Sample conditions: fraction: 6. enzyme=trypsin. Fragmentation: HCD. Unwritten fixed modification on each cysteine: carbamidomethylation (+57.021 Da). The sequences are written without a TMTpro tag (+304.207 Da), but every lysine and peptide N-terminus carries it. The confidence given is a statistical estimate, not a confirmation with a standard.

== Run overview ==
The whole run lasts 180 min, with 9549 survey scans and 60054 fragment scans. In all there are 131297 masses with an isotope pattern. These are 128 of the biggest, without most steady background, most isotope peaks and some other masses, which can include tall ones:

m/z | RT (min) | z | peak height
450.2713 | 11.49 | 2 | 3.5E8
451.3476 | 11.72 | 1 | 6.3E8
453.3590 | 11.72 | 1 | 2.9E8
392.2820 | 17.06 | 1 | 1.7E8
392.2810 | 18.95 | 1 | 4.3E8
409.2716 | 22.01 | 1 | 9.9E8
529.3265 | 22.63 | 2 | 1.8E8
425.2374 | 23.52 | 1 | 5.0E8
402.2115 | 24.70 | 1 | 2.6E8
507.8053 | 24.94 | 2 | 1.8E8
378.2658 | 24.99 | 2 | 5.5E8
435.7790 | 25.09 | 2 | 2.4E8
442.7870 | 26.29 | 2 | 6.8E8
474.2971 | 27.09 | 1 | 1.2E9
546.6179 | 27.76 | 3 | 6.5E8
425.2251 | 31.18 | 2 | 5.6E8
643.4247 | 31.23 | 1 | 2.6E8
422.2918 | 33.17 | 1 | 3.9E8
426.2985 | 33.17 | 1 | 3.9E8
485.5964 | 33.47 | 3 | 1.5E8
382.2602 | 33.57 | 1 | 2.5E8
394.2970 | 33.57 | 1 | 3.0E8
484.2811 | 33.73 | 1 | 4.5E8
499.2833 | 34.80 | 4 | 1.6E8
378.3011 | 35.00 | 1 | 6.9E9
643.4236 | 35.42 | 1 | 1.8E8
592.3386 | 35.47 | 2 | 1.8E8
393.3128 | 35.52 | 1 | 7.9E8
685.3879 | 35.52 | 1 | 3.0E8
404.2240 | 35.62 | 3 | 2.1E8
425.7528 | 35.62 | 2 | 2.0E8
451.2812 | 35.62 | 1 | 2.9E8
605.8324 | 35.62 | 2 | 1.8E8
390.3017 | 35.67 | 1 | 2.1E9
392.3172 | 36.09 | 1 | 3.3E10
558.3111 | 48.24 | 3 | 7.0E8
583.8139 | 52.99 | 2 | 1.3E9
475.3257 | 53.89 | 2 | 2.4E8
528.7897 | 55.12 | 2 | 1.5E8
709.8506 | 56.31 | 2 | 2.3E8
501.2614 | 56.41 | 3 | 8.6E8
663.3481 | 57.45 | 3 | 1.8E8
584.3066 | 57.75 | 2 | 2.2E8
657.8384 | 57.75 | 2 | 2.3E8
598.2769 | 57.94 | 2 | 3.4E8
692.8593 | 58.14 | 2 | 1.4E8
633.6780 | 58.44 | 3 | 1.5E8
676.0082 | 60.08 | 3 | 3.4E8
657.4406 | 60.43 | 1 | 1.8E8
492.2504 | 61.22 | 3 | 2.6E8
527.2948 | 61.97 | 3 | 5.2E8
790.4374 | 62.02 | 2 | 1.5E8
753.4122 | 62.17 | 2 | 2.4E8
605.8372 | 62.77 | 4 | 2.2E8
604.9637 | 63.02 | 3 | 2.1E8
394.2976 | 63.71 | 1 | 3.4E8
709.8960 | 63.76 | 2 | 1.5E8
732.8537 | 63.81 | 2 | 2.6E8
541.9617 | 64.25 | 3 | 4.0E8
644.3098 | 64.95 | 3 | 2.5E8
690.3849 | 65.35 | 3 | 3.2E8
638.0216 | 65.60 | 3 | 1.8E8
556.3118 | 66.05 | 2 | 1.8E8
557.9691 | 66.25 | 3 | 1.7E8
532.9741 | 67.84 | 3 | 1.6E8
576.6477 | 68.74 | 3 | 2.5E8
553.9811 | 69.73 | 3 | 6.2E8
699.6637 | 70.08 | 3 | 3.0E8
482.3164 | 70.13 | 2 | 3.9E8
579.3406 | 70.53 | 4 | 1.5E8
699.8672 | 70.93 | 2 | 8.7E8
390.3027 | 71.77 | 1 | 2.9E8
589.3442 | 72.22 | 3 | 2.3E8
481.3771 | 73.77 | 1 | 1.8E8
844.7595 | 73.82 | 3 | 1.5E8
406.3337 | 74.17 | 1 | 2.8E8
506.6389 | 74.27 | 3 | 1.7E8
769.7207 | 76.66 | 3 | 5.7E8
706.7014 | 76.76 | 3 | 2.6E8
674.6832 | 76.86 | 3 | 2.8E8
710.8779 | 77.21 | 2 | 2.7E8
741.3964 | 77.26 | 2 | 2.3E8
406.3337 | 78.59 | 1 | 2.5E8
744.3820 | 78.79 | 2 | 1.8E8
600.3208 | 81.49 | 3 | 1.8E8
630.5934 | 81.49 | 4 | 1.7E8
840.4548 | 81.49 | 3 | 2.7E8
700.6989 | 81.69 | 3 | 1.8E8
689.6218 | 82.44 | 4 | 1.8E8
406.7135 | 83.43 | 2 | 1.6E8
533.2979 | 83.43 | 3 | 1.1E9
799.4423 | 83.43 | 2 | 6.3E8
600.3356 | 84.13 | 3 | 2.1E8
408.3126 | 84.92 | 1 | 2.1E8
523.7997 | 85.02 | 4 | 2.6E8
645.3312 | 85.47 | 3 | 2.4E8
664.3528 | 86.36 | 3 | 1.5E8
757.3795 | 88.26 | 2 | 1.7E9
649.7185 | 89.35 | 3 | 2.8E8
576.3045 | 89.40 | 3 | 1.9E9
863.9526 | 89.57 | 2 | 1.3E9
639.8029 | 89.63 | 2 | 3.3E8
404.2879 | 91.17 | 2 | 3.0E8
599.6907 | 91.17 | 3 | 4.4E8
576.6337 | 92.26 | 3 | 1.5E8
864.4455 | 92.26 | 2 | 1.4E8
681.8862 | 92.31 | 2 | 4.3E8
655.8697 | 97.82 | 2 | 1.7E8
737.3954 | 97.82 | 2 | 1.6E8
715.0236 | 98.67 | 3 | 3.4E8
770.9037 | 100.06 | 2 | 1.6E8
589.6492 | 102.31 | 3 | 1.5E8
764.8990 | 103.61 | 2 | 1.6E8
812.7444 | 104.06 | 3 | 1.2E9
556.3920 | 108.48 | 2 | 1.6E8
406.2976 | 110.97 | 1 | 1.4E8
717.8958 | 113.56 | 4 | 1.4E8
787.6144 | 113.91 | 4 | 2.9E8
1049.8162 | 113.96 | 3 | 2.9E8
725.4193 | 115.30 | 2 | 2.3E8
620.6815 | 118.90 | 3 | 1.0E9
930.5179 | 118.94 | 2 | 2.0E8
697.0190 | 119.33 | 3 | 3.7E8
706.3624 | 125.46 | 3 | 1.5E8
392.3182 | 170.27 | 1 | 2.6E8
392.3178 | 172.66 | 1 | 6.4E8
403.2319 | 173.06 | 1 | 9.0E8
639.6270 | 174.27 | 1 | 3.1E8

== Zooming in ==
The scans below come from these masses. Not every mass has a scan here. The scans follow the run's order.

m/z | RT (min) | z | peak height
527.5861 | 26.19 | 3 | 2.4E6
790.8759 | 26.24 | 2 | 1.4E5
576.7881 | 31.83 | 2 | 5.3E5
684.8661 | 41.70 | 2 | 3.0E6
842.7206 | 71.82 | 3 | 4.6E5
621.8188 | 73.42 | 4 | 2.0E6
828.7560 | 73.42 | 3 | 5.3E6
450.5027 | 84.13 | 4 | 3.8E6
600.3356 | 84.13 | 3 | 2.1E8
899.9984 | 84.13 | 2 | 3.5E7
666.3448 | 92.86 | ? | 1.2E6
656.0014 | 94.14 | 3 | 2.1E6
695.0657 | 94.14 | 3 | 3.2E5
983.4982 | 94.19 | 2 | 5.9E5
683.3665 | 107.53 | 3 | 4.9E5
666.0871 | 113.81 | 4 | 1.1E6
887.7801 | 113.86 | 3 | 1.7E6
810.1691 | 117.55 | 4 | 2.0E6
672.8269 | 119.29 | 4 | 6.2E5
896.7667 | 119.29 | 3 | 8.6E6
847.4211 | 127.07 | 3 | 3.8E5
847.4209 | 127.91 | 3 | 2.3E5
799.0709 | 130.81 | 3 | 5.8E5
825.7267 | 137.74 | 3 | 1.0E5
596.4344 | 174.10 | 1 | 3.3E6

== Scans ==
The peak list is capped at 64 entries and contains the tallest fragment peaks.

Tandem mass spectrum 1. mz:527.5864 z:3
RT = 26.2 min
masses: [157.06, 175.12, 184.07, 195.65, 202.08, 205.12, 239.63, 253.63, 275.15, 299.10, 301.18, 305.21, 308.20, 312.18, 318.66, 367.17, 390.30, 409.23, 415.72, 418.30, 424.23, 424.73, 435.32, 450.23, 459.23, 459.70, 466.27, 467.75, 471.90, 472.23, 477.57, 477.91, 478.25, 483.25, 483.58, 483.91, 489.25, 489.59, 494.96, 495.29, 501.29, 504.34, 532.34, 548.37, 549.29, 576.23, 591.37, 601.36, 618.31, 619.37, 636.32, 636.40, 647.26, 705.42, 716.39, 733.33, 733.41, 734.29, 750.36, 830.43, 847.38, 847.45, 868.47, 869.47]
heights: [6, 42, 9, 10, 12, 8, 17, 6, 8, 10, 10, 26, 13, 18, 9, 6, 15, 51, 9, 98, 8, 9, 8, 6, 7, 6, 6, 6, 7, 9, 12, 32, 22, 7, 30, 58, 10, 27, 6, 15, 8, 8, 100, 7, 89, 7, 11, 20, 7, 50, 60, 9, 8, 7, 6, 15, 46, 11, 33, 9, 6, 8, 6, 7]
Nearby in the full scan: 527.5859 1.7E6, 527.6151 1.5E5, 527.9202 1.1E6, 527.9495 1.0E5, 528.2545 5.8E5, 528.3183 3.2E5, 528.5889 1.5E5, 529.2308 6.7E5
Matches:
- LNSNNSAS(+79.97)PHR (very strong, 99%)
Peak identities: 175.12 is y1 | 184.07 is int. NS-H2O | 202.08 is int. NS | 205.12 is y3++ | 239.63 is y4-H3PO4++ | 275.15 is y5-H3PO4++ | 305.21 is tag ion | 312.18 is y2 | 318.66 is y6-H3PO4++ | 390.30 is a1 | 409.23 is y3 | 418.30 is b1 | 478.25 is y4-H3PO4 | 504.34 is a2 | 532.34 is b2 | 549.29 is y5-H3PO4 | 576.23 is y4 | 591.37 is a3 | 601.36 is b3-H2O | 619.37 is b3 | 636.32 is y6-H3PO4 | 647.26 is y5 | 705.42 is a4 | 716.39 is b4-NH3 | 733.41 is b4 | 734.29 is y6 | 750.36 is y7-H3PO4 | 830.43 is b5-NH3 | 847.45 is b5

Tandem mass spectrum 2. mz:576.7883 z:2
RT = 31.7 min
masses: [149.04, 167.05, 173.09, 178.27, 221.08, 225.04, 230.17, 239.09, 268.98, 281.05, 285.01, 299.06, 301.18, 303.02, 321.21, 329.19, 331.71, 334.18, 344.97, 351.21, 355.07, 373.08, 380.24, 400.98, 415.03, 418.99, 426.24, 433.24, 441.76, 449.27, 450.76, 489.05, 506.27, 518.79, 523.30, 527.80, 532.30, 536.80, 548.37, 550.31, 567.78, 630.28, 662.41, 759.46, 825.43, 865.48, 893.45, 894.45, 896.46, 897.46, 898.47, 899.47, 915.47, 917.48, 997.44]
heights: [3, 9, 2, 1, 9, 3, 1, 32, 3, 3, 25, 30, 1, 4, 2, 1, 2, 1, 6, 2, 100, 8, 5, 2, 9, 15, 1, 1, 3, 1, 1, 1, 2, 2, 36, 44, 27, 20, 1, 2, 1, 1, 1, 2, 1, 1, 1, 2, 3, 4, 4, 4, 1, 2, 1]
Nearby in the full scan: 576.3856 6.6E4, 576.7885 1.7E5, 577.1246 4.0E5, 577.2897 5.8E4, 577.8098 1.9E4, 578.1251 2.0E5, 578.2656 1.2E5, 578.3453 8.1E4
Matches:
- SGT(+79.97)PPRPG (strong, 95%)
- S(+79.97)GTPPRPG (very weak, 5%)
Peak identities (best match): 173.09 is y2 | 329.19 is y3 | 351.21 is int. PPR | 426.24 is y4 | 441.76 is b6-H3PO4++ | 449.27 is b2 | 506.27 is y5-NH3 | 523.30 is y5 | 527.80 is parent-H3PO4++ | 532.30 is b3-H3PO4 | 567.78 is parent-H2O++ | 630.28 is b3

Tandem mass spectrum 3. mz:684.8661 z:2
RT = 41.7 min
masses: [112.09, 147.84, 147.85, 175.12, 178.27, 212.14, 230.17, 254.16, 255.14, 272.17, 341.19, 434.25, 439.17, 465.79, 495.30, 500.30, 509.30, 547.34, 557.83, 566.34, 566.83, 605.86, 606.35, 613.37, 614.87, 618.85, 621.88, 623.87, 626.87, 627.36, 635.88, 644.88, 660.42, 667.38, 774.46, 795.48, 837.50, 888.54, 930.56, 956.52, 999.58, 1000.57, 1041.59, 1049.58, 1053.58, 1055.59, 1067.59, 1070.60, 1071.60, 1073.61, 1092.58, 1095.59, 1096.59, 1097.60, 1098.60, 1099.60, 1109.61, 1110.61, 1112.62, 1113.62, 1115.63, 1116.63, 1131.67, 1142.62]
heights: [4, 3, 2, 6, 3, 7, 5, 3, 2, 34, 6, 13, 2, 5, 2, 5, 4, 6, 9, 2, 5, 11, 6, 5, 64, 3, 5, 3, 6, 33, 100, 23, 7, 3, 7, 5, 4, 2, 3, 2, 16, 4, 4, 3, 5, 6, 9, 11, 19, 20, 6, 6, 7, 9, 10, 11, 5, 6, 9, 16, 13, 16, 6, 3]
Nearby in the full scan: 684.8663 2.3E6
Matches:
- EILNRS(+79.97)PR (very strong, 99%)
Peak identities: 112.09 is R-NH3 immonium | 175.12 is y1 | 254.16 is y2-H2O | 255.14 is y2-NH3 | 272.17 is y2 | 341.19 is y3-H3PO4 | 434.25 is b1 | 439.17 is y3 | 465.79 is b5++ | 500.30 is b6-H3PO4++ | 547.34 is b2 | 635.88 is parent-H3PO4++ | 660.42 is b3 | 774.46 is b4 | 837.50 is y7-H3PO4 | 930.56 is b5 | 999.58 is b6-H3PO4

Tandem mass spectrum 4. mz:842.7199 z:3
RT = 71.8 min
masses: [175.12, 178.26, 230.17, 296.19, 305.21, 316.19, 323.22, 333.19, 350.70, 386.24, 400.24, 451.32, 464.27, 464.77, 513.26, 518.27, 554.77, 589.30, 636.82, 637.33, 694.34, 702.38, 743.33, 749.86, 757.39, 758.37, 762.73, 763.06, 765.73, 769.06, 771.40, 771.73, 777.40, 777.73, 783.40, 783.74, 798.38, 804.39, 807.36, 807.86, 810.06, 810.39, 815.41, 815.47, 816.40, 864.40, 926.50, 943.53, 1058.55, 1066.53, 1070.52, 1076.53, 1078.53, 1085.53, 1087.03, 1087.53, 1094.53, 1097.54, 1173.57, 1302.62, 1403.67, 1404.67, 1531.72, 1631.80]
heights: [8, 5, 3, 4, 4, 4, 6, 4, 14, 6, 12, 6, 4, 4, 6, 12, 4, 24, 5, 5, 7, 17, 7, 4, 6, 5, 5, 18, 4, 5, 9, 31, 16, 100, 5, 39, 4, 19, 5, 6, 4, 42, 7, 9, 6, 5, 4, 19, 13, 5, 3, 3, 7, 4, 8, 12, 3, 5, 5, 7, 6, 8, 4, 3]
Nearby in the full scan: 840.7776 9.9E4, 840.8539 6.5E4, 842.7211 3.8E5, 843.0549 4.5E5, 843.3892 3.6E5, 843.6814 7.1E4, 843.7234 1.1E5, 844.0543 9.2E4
Matches:
- S(+79.97)RTS(+79.97)VQTEDDQLIAGQSAR (moderate, 70%)
- SRT(+79.97)S(+79.97)VQTEDDQLIAGQSAR (very weak, 25%)
Peak identities (best match): 175.12 is y1 | 305.21 is tag ion | 316.19 is b3-H3PO4++ | 333.19 is y3 | 513.26 is b6-H3PO4++ | 518.27 is y5 | 589.30 is y6 | 702.38 is y7 | 743.33 is b10-H3PO4++ | 798.38 is b4-H3PO4 | 807.36 is b11-H3PO4++ | 807.86 is b11-H3PO4++ iso1 | 810.06 is parent-H3PO4+++ | 815.47 is y8 | 926.50 is y9-NH3 | 943.53 is y9 | 1058.55 is y10 | 1173.57 is y11 | 1302.62 is y12 | 1403.67 is y13 | 1404.67 is y13 iso1 | 1531.72 is y14

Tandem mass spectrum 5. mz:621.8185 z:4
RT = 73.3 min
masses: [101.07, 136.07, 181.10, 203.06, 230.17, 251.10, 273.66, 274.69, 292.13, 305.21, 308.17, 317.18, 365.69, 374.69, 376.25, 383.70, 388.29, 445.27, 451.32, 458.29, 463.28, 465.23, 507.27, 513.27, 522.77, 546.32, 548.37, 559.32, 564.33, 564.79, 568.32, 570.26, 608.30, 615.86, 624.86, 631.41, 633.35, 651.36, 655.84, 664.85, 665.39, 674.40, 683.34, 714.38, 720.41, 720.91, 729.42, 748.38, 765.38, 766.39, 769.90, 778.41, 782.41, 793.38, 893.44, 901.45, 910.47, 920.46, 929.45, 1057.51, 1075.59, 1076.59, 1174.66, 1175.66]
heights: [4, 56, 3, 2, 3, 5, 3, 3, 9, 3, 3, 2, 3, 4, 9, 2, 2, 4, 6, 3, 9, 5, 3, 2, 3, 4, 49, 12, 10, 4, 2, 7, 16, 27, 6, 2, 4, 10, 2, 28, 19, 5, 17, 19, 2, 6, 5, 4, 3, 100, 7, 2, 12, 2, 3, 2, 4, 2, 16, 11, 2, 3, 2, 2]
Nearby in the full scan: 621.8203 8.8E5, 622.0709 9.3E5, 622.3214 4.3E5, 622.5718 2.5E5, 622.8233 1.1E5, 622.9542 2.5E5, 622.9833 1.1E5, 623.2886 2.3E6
Matches:
- ASTSDYQVISDRQT(+79.97)PK (very strong, 98%)
Peak identities: 101.07 is Q immonium | 136.07 is Y immonium | 203.06 is int. SD | 274.69 is y2++ | 292.13 is int. YQ | 305.21 is tag ion | 376.25 is b1 | 445.27 is b2-H2O | 451.32 is y1 | 458.29 is y5-H3PO4++ | 463.28 is b2 | 507.27 is y5++ | 546.32 is b3-H2O | 548.37 is y2 | 559.32 is y7-H3PO4++ | 564.33 is b3 | 564.79 is y6++ | 608.30 is y7++ | 615.86 is y8-H3PO4++ | 631.41 is y3-H3PO4 | 633.35 is b4-H2O | 651.36 is b4 | 655.84 is y8-H2O++ | 664.85 is y8++ | 665.39 is y9-H3PO4++ | 714.38 is y9++ | 729.42 is y10-H3PO4++ | 748.38 is b5-H2O | 766.39 is b5 | 769.90 is y10-NH3++ | 778.41 is y10++ | 901.45 is a6 | 929.45 is b6 | 1057.51 is b7

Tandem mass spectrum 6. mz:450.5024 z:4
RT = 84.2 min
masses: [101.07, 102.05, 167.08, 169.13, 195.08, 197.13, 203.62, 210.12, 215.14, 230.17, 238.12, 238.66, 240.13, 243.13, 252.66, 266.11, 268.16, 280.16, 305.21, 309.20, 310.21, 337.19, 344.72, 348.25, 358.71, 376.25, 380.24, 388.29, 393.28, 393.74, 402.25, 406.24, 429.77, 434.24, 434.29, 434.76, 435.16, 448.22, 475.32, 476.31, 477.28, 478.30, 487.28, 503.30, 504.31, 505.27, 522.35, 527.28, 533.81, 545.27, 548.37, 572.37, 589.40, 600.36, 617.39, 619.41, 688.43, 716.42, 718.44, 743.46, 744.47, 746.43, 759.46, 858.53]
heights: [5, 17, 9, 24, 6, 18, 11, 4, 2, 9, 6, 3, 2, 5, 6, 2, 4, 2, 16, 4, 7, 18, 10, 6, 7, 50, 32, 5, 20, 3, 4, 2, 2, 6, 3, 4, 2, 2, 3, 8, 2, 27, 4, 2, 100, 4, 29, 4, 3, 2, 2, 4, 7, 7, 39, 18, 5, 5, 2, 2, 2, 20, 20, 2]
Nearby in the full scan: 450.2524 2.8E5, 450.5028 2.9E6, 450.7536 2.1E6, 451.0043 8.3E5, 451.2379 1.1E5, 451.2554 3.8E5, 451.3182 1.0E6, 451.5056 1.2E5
Matches:
- AQLEPVAS(+79.97)PAK (very strong, 99%)
Peak identities: 101.07 is Q immonium | 102.05 is E immonium | 169.13 is int. PV-CO | 197.13 is int. PV | 215.14 is int. LE-CO | 243.13 is int. LE | 268.16 is int. PVA | 305.21 is tag ion | 310.21 is y3++ | 344.72 is y4-H3PO4++ | 348.25 is a1 | 376.25 is b1 | 380.24 is y5-H3PO4++ | 429.77 is y6-H3PO4++ | 434.29 is y1-NH3 | 435.16 is int. PVAS(+79.97) | 476.31 is a2 | 478.30 is y7-H3PO4++ | 487.28 is b2-NH3 | 504.31 is b2 | 522.35 is y2 | 527.28 is y7++ | 589.40 is a3 | 600.36 is b3-NH3 | 617.39 is b3 | 619.41 is y3 | 688.43 is y4-H3PO4 | 718.44 is a4 | 746.43 is b4 | 759.46 is y5-H3PO4 | 858.53 is y6-H3PO4

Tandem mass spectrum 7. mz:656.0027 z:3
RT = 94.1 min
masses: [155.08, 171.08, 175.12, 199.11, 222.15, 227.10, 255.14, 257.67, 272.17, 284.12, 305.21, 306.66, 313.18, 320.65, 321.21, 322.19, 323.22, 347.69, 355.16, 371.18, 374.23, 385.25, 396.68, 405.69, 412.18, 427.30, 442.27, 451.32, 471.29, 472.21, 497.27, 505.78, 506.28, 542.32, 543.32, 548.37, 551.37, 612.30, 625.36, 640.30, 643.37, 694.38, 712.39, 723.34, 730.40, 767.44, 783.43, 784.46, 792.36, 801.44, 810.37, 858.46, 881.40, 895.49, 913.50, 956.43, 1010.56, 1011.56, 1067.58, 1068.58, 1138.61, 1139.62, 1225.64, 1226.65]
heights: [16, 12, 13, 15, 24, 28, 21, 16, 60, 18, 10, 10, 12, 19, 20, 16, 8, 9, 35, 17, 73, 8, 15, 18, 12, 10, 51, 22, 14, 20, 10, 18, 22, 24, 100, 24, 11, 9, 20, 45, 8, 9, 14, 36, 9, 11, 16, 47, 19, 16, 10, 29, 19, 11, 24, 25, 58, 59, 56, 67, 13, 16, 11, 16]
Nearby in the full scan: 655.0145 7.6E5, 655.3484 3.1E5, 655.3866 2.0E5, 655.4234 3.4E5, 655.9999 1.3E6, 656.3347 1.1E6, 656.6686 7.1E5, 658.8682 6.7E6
Matches:
- S(+79.97)PATSAGPEQLTGLPR (very strong, 99%)
Peak identities: 155.08 is int. GP | 175.12 is y1 | 199.11 is int. PE-CO | 227.10 is int. PE | 255.14 is y2-NH3 | 272.17 is y2 | 284.12 is int. GPE | 305.21 is tag ion | 355.16 is int. PEQ | 385.25 is y3 | 412.18 is int. GPEQ | 442.27 is y4 | 471.29 is b2-H3PO4 | 472.21 is b1 | 497.27 is y9-NH3++ | 505.78 is y9++ | 506.28 is y9++ iso1 | 542.32 is b3-H3PO4 | 543.32 is y5 | 612.30 is a3 | 640.30 is b3 | 643.37 is b4-H3PO4 | 723.34 is b4-H2O | 730.40 is b5-H3PO4 | 767.44 is y7-NH3 | 784.46 is y7 | 801.44 is b6-H3PO4 | 810.37 is b5-H2O | 858.46 is b7-H3PO4 | 881.40 is b6-H2O | 895.49 is y8-H2O | 913.50 is y8 | 956.43 is b7 | 1010.56 is y9 | 1011.56 is y9 iso1 | 1067.58 is y10 | 1068.58 is y10 iso1 | 1138.61 is y11 | 1139.62 is y11 iso1 | 1225.64 is y12 | 1226.65 is y12 iso1

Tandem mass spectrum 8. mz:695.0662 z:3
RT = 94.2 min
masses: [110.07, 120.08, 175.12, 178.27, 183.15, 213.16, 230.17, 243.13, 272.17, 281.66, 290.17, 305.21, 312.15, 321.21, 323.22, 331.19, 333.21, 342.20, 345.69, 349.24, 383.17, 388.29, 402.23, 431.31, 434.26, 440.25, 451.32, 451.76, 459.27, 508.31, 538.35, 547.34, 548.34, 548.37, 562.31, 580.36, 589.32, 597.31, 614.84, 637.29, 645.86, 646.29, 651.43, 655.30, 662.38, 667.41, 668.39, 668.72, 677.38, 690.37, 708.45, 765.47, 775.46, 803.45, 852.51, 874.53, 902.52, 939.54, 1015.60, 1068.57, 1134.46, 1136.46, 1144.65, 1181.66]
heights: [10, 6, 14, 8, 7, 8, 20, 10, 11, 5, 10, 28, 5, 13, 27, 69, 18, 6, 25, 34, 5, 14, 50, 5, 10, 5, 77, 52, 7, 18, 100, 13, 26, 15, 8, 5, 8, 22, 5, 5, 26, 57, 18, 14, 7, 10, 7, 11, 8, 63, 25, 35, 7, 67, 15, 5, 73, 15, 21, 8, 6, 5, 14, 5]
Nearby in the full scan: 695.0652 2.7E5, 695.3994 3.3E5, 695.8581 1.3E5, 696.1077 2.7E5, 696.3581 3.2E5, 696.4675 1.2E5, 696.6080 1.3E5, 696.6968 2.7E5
Matches:
- EQQIVIQ(+0.98)SSGGLSK (very strong, 99%)
Peak identities: 213.16 is int. IV | 243.13 is int. IQ(+0.98) | 305.21 is tag ion | 342.20 is int. VIQ(+0.98) | 434.26 is b1 | 451.32 is y1 | 538.35 is y2 | 562.31 is b2 | 651.43 is y3 | 690.37 is b3 | 708.45 is y4 | 765.47 is y5 | 775.46 is a4 | 803.45 is b4 | 852.51 is y6 | 874.53 is a5 | 902.52 is b5 | 939.54 is y7 | 1015.60 is b6 | 1068.57 is y8 | 1144.65 is b7 | 1181.66 is y9

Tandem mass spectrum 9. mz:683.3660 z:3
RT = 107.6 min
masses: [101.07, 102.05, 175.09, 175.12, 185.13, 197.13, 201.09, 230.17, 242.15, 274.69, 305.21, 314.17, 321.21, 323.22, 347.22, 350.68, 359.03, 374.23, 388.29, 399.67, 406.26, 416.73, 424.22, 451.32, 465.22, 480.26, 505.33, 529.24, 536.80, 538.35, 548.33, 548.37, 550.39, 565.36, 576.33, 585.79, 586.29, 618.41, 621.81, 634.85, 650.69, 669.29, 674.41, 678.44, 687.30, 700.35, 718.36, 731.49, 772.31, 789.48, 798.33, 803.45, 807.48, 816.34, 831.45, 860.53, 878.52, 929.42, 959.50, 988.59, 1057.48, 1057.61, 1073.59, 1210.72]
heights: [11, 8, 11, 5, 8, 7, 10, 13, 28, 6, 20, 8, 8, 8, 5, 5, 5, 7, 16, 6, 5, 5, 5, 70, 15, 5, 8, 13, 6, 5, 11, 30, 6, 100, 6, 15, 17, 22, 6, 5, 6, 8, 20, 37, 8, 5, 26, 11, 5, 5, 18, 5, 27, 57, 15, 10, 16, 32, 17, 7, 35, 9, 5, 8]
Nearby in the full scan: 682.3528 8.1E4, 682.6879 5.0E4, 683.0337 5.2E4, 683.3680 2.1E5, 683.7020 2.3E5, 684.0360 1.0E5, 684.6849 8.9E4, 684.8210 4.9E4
Matches:
- S(+79.97)NTEIQLAEINK (very strong, 98%)
Peak identities: 101.07 is Q immonium | 102.05 is E immonium | 185.13 is int. LA | 201.09 is int. AE | 242.15 is int. IQ | 305.21 is tag ion | 314.17 is int. LAE | 451.32 is y1 | 548.33 is y2-NH3 | 565.36 is y2 | 669.29 is b3-H2O | 678.44 is y3 | 687.30 is b3 | 718.36 is b4-H3PO4 | 789.48 is y4-H2O | 798.33 is b4-H2O | 807.48 is y4 | 816.34 is b4 | 831.45 is b5-H3PO4 | 878.52 is y5 | 929.42 is b5 | 959.50 is b6-H3PO4 | 1057.48 is b6

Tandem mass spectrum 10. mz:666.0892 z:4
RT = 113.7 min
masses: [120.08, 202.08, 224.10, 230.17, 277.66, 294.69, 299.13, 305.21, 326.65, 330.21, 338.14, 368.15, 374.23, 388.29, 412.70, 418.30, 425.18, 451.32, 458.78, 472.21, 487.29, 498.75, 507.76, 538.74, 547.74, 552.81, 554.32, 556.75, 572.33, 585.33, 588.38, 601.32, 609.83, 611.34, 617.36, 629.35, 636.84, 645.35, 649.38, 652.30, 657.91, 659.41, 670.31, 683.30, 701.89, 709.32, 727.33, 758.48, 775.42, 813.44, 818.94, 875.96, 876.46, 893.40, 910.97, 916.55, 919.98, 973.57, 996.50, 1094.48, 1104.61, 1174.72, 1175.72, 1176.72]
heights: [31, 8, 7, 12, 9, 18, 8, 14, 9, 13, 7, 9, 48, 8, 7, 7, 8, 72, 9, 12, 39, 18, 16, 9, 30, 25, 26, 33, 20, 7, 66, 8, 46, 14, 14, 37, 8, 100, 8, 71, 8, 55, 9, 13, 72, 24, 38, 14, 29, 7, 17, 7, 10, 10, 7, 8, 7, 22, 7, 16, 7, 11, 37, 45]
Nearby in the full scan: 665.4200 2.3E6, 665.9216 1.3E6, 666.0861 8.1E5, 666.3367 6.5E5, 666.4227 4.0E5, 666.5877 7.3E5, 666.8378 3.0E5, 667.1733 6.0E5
Matches:
- S(+79.97)PTGPSNSFLANMGGTVAHK (very strong, 99%)
Peak identities: 120.08 is F immonium | 202.08 is int. SN | 294.69 is y2++ | 299.13 is int. PSN | 305.21 is tag ion | 330.21 is y3++ | 451.32 is y1 | 458.78 is y6++ | 472.21 is b1 | 487.29 is y7++ | 552.81 is y8++ | 572.33 is b3-H3PO4 | 588.38 is y2 | 601.32 is y9-NH3++ | 609.83 is y9++ | 629.35 is b4-H3PO4 | 636.84 is y10-NH3++ | 645.35 is y10++ | 652.30 is b3-H2O | 659.41 is y3 | 670.31 is b3 | 701.89 is y11++ | 709.32 is b4-H2O | 727.33 is b4 | 758.48 is y4 | 775.42 is y12++ | 813.44 is b6-H3PO4 | 818.94 is y13++ | 875.96 is y14++ | 876.46 is y14++ iso1 | 893.40 is b6-H2O | 910.97 is y15-NH3++ | 916.55 is y6 | 973.57 is y7 | 1094.48 is b8-H2O | 1104.61 is y8

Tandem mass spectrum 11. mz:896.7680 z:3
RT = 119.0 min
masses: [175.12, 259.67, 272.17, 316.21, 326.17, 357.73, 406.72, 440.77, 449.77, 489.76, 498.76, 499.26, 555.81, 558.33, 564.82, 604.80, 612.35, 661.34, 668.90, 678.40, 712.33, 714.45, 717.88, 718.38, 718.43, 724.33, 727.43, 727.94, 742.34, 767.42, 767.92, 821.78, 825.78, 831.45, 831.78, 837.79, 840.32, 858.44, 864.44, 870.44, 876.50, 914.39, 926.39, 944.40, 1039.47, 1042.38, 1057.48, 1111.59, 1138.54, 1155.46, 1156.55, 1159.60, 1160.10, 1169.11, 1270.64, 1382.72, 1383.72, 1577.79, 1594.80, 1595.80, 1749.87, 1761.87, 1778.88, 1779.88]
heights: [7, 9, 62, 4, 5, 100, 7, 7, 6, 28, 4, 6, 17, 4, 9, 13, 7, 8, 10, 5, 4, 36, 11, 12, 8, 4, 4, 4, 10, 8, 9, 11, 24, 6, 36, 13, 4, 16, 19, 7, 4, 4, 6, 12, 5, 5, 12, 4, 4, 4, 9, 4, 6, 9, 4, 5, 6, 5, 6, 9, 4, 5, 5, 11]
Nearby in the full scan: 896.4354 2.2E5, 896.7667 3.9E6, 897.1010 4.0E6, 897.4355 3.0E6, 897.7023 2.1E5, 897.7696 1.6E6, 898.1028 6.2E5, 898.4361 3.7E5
Matches:
- GRLT(+79.97)PSPDIIVLSDNEASS(+79.97)PR (strong, 95%)
- GRLT(+79.97)PSPDIIVLSDNEAS(+79.97)SPR (very weak, 5%)
Peak identities (best match): 175.12 is y1 | 259.67 is b2++ | 272.17 is y2 | 316.21 is b3++ | 326.17 is int. PDI | 357.73 is b4-H3PO4++ | 406.72 is b4++ | 449.77 is b6-H3PO4++ | 489.76 is b6-H2O++ | 498.76 is b6++ | 499.26 is y5-H3PO4 | 555.81 is b8-H3PO4++ | 604.80 is b8++ | 612.35 is b9-H3PO4++ | 661.34 is b9++ | 668.90 is b10-H3PO4++ | 714.45 is b4-H3PO4 | 717.88 is b10++ | 718.38 is b10++ iso1 | 718.43 is b11-H3PO4++ | 742.34 is y7-H3PO4 | 767.42 is b11++ | 767.92 is b11++ iso1 | 840.32 is y7 | 944.40 is y9-H3PO4 | 1042.38 is y9 | 1057.48 is y10-H3PO4 | 1155.46 is y10 | 1156.55 is y11-H3PO4 | 1382.72 is y13-H3PO4 | 1383.72 is y13-H3PO4 iso1 | 1594.80 is y15-H3PO4 | 1595.80 is y15-H3PO4 iso1 | 1778.88 is y17-H3PO4

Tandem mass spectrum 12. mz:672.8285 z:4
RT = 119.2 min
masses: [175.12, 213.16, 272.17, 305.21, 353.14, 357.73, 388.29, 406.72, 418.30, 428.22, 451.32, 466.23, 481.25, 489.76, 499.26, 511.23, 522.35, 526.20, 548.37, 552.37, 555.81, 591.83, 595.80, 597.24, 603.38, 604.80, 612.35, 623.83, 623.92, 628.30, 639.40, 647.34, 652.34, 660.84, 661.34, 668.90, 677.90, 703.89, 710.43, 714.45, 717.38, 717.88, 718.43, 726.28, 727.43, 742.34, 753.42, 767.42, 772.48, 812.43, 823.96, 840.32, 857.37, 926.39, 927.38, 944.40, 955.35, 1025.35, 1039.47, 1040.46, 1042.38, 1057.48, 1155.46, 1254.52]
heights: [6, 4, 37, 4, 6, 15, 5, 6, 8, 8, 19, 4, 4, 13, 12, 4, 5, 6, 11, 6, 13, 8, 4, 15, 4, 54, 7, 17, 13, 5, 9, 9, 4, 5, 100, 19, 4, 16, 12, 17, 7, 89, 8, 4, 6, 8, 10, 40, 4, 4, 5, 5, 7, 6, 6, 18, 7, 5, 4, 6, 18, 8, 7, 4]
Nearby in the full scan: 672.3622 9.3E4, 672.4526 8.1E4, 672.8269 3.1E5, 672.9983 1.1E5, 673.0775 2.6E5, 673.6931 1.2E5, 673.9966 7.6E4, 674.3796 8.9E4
Same neutral mass as scan 11, in a different charge state and at about the same time. Recurring here: scan 11's b9++, b10++, b11++, y1, y2, y7, y9 and y10.
Matches:
- GRLT(+79.97)PSPDIIVLSDNEASS(+79.97)PR (strong, 85%)
- GRLT(+79.97)PSPDIIVLSDNEAS(+79.97)SPR (very weak, 5%)
Peak identities (best match): 175.12 is y1 | 213.16 is int. IV | 272.17 is y2 | 305.21 is tag ion | 357.73 is b4-H3PO4++ | 406.72 is b4++ | 428.22 is y4-H3PO4 | 489.76 is b6-H2O++ | 499.26 is y5-H3PO4 | 526.20 is y4 | 555.81 is b8-H3PO4++ | 595.80 is b8-H2O++ | 597.24 is y5 | 604.80 is b8++ | 612.35 is b9-H3PO4++ | 628.30 is y6-H3PO4 | 652.34 is b9-H2O++ | 661.34 is b9++ | 668.90 is b10-H3PO4++ | 714.45 is b4-H3PO4 | 717.88 is b10++ | 718.43 is b11-H3PO4++ | 726.28 is y6 | 742.34 is y7-H3PO4 | 767.42 is b11++ | 812.43 is b4 | 823.96 is b12++ | 840.32 is y7 | 857.37 is y8-H3PO4 | 944.40 is y9-H3PO4 | 955.35 is y8 | 1025.35 is y9-NH3 | 1042.38 is y9 | 1057.48 is y10-H3PO4 | 1155.46 is y10 | 1254.52 is y11

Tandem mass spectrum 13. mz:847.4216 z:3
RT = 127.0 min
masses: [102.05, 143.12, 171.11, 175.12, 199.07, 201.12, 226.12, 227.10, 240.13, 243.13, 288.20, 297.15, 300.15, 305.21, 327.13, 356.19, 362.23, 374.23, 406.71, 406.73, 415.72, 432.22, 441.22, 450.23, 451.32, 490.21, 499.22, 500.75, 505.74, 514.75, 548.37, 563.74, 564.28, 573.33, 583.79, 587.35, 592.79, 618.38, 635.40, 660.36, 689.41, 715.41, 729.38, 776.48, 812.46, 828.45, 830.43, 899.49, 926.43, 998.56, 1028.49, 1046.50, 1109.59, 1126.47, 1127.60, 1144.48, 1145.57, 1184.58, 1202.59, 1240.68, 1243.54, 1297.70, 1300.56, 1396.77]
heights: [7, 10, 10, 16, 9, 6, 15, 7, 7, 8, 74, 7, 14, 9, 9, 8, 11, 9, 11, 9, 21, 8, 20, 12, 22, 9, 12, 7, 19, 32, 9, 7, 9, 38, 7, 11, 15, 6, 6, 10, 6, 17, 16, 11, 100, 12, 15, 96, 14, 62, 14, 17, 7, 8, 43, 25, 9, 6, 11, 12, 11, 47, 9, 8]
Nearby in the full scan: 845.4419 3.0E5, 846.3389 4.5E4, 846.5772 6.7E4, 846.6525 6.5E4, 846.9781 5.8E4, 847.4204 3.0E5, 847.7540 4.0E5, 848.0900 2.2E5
Matches:
- GPNSS(+79.97)TSEVGLEVSPGAALDLR (moderate, 75%)
- GPNSST(+79.97)SEVGLEVSPGAALDLR (very weak, 20%)
Peak identities (best match): 102.05 is E immonium | 143.12 is int. GL-CO | 171.11 is int. GL | 175.12 is y1 | 226.12 is int. PGA | 243.13 is int. LE | 288.20 is y2 | 297.15 is int. PGAA | 300.15 is int. GLE | 305.21 is tag ion | 362.23 is b1 | 406.73 is y8++ | 573.33 is b3 | 587.35 is y5 | 660.36 is b4 | 715.41 is y7 | 729.38 is b5-H3PO4 | 812.46 is y8 | 830.43 is b6-H3PO4 | 899.49 is y9 | 998.56 is y10 | 1046.50 is b8-H3PO4 | 1109.59 is y11-H2O | 1126.47 is b8-H2O | 1127.60 is y11 | 1144.48 is b8 | 1145.57 is b9-H3PO4 | 1202.59 is b10-H3PO4 | 1240.68 is y12 | 1243.54 is b9 | 1297.70 is y13 | 1300.56 is b10 | 1396.77 is y14

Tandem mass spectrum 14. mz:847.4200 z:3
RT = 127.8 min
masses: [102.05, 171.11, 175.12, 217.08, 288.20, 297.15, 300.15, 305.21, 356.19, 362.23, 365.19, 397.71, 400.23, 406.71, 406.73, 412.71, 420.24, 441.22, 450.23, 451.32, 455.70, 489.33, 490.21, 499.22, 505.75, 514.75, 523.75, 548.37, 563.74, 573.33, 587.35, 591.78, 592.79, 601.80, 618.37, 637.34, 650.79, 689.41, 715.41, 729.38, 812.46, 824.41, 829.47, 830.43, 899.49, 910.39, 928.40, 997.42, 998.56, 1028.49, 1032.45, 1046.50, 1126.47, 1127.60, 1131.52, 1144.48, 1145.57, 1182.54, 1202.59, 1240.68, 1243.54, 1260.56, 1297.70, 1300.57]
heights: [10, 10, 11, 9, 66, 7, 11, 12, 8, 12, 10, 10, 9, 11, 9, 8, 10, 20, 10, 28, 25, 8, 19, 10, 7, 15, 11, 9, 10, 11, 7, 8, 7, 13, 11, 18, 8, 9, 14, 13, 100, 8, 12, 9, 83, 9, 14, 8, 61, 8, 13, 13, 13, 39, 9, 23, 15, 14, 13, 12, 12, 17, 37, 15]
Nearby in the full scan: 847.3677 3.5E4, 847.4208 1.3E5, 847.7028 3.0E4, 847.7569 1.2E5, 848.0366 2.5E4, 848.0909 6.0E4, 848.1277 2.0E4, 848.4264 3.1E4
Matches:
- GPNS(+79.97)STSEVGLEVSPGAALDLR (strong, 90%)
- GPNSS(+79.97)TSEVGLEVSPGAALDLR (very weak, 10%)
Peak identities (best match): 102.05 is E immonium | 171.11 is int. GL | 175.12 is y1 | 217.08 is int. SE | 288.20 is y2 | 297.15 is int. PGAA | 300.15 is int. GLE | 305.21 is tag ion | 362.23 is b1 | 406.73 is y8++ | 573.33 is b3 | 587.35 is y5 | 715.41 is y7 | 729.38 is b5-H3PO4 | 812.46 is y8 | 830.43 is b6-H3PO4 | 899.49 is y9 | 910.39 is b6-H2O | 928.40 is b6 | 997.42 is b7-H2O | 998.56 is y10 | 1046.50 is b8-H3PO4 | 1126.47 is b8-H2O | 1127.60 is y11 | 1144.48 is b8 | 1145.57 is b9-H3PO4 | 1202.59 is b10-H3PO4 | 1240.68 is y12 | 1243.54 is b9 | 1297.70 is y13 | 1300.57 is b10

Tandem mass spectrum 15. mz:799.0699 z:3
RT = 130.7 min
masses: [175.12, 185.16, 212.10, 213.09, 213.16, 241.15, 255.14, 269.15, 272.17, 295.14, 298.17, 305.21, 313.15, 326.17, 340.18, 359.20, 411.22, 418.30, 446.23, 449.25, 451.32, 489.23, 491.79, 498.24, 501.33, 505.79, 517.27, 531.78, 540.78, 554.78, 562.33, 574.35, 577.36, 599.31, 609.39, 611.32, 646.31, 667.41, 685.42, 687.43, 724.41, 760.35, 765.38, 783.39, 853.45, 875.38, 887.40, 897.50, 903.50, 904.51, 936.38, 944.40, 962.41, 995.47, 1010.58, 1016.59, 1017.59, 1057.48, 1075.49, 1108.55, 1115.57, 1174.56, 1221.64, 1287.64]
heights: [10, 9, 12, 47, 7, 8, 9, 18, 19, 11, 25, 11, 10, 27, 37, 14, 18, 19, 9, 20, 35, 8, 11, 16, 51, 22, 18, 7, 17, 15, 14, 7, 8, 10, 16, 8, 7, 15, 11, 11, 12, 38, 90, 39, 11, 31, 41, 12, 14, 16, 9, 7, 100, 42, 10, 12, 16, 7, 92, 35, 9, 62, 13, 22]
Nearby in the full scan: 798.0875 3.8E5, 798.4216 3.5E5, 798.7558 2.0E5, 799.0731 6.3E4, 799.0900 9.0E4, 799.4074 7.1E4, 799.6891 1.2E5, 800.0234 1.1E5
Matches:
- LT(+79.97)PSPDIIVLSDNEASSPR (very strong, 99%)
Peak identities: 175.12 is y1 | 185.16 is int. IV-CO | 213.09 is int. PD | 213.16 is int. IV | 255.14 is y2-NH3 | 272.17 is y2 | 305.21 is tag ion | 326.17 is int. PDI | 359.20 is y3 | 418.30 is b1 | 446.23 is y4 | 501.33 is b2-H3PO4 | 517.27 is y5 | 599.31 is b2 | 646.31 is y6 | 685.42 is b4-H3PO4 | 760.35 is y7 | 765.38 is b4-H2O | 783.39 is b4 | 875.38 is y8 | 897.50 is b6-H3PO4 | 944.40 is y9-H2O | 962.41 is y9 | 995.47 is b6 | 1010.58 is b7-H3PO4 | 1057.48 is y10-H2O | 1075.49 is y10 | 1108.55 is b7 | 1174.56 is y11 | 1221.64 is b8 | 1287.64 is y12

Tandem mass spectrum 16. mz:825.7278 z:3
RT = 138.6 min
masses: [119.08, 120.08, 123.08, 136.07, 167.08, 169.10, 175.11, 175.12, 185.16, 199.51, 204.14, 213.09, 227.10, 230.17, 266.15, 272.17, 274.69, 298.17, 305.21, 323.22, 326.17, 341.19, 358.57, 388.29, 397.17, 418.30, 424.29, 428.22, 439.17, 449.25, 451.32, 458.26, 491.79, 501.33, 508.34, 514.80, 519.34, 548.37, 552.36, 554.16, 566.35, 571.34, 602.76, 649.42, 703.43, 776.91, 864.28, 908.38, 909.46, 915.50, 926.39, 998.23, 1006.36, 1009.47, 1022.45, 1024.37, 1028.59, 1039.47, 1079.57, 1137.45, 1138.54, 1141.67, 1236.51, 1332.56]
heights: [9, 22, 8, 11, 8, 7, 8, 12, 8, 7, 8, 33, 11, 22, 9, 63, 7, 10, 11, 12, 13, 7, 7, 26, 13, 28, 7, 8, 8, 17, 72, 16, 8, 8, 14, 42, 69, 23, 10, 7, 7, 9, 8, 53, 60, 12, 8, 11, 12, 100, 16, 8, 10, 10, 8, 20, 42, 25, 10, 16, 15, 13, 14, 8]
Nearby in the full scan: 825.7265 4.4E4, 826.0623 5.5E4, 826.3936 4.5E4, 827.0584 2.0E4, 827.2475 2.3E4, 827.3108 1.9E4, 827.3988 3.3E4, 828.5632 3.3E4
Relative to scan 15, the neutral mass is about 79.97 Da heavier. Shared peaks include that scan's b1, y1 and y2. Shifted by that mass: that scan's y3 to 439.17.
Matches:
- LTPSPDIIVLS(+79.97)DNEASS(+79.97)PR (weak, 50%)
- LTPSPDIIVLSDNEAS(+79.97)S(+79.97)PR (very weak, 30%)
Peak identities (best match): 175.12 is y1 | 272.17 is y2 | 305.21 is tag ion | 326.17 is int. PDI | 341.19 is y3-H3PO4 | 397.17 is int. PSPD | 418.30 is b1 | 428.22 is y4-H3PO4 | 439.17 is y3 | 501.33 is b2-H2O | 519.34 is b2 | 703.43 is b4 | 915.50 is b6 | 1024.37 is y9-H3PO4 | 1028.59 is b7 | 1137.45 is y10-H3PO4 | 1141.67 is b8 | 1236.51 is y11-H3PO4

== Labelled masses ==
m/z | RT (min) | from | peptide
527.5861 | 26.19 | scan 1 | LNSNNSAS(+79.97)PHR
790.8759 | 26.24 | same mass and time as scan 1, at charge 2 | LNSNNSAS(+79.97)PHR
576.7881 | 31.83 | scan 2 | SGT(+79.97)PPRPG (site uncertain)
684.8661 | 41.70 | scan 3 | EILNRS(+79.97)PR
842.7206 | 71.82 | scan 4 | S(+79.97)RTS(+79.97)VQTEDDQLIAGQSAR (site uncertain)
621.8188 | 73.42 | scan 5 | ASTSDYQVISDRQT(+79.97)PK
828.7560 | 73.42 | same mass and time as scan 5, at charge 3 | ASTSDYQVISDRQT(+79.97)PK
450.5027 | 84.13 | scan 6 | AQLEPVAS(+79.97)PAK
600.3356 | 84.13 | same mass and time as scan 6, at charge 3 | AQLEPVAS(+79.97)PAK
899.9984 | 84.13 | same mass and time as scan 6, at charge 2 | AQLEPVAS(+79.97)PAK
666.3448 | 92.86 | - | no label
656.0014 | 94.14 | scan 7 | S(+79.97)PATSAGPEQLTGLPR
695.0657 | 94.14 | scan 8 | EQQIVIQ(+0.98)SSGGLSK
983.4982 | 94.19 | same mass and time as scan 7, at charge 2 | S(+79.97)PATSAGPEQLTGLPR
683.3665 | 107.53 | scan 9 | S(+79.97)NTEIQLAEINK
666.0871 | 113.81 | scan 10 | S(+79.97)PTGPSNSFLANMGGTVAHK
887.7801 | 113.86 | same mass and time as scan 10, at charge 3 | S(+79.97)PTGPSNSFLANMGGTVAHK
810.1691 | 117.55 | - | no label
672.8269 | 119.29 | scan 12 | GRLT(+79.97)PSPDIIVLSDNEASS(+79.97)PR (site uncertain)
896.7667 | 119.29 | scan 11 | GRLT(+79.97)PSPDIIVLSDNEASS(+79.97)PR (site uncertain)
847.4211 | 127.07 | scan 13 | GPNSS(+79.97)TSEVGLEVSPGAALDLR (site uncertain)
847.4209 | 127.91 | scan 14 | GPNS(+79.97)STSEVGLEVSPGAALDLR (site uncertain)
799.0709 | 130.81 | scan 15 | LT(+79.97)PSPDIIVLSDNEASSPR
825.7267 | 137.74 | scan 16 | LTPSPDIIVLS(+79.97)DNEASS(+79.97)PR (uncertain)
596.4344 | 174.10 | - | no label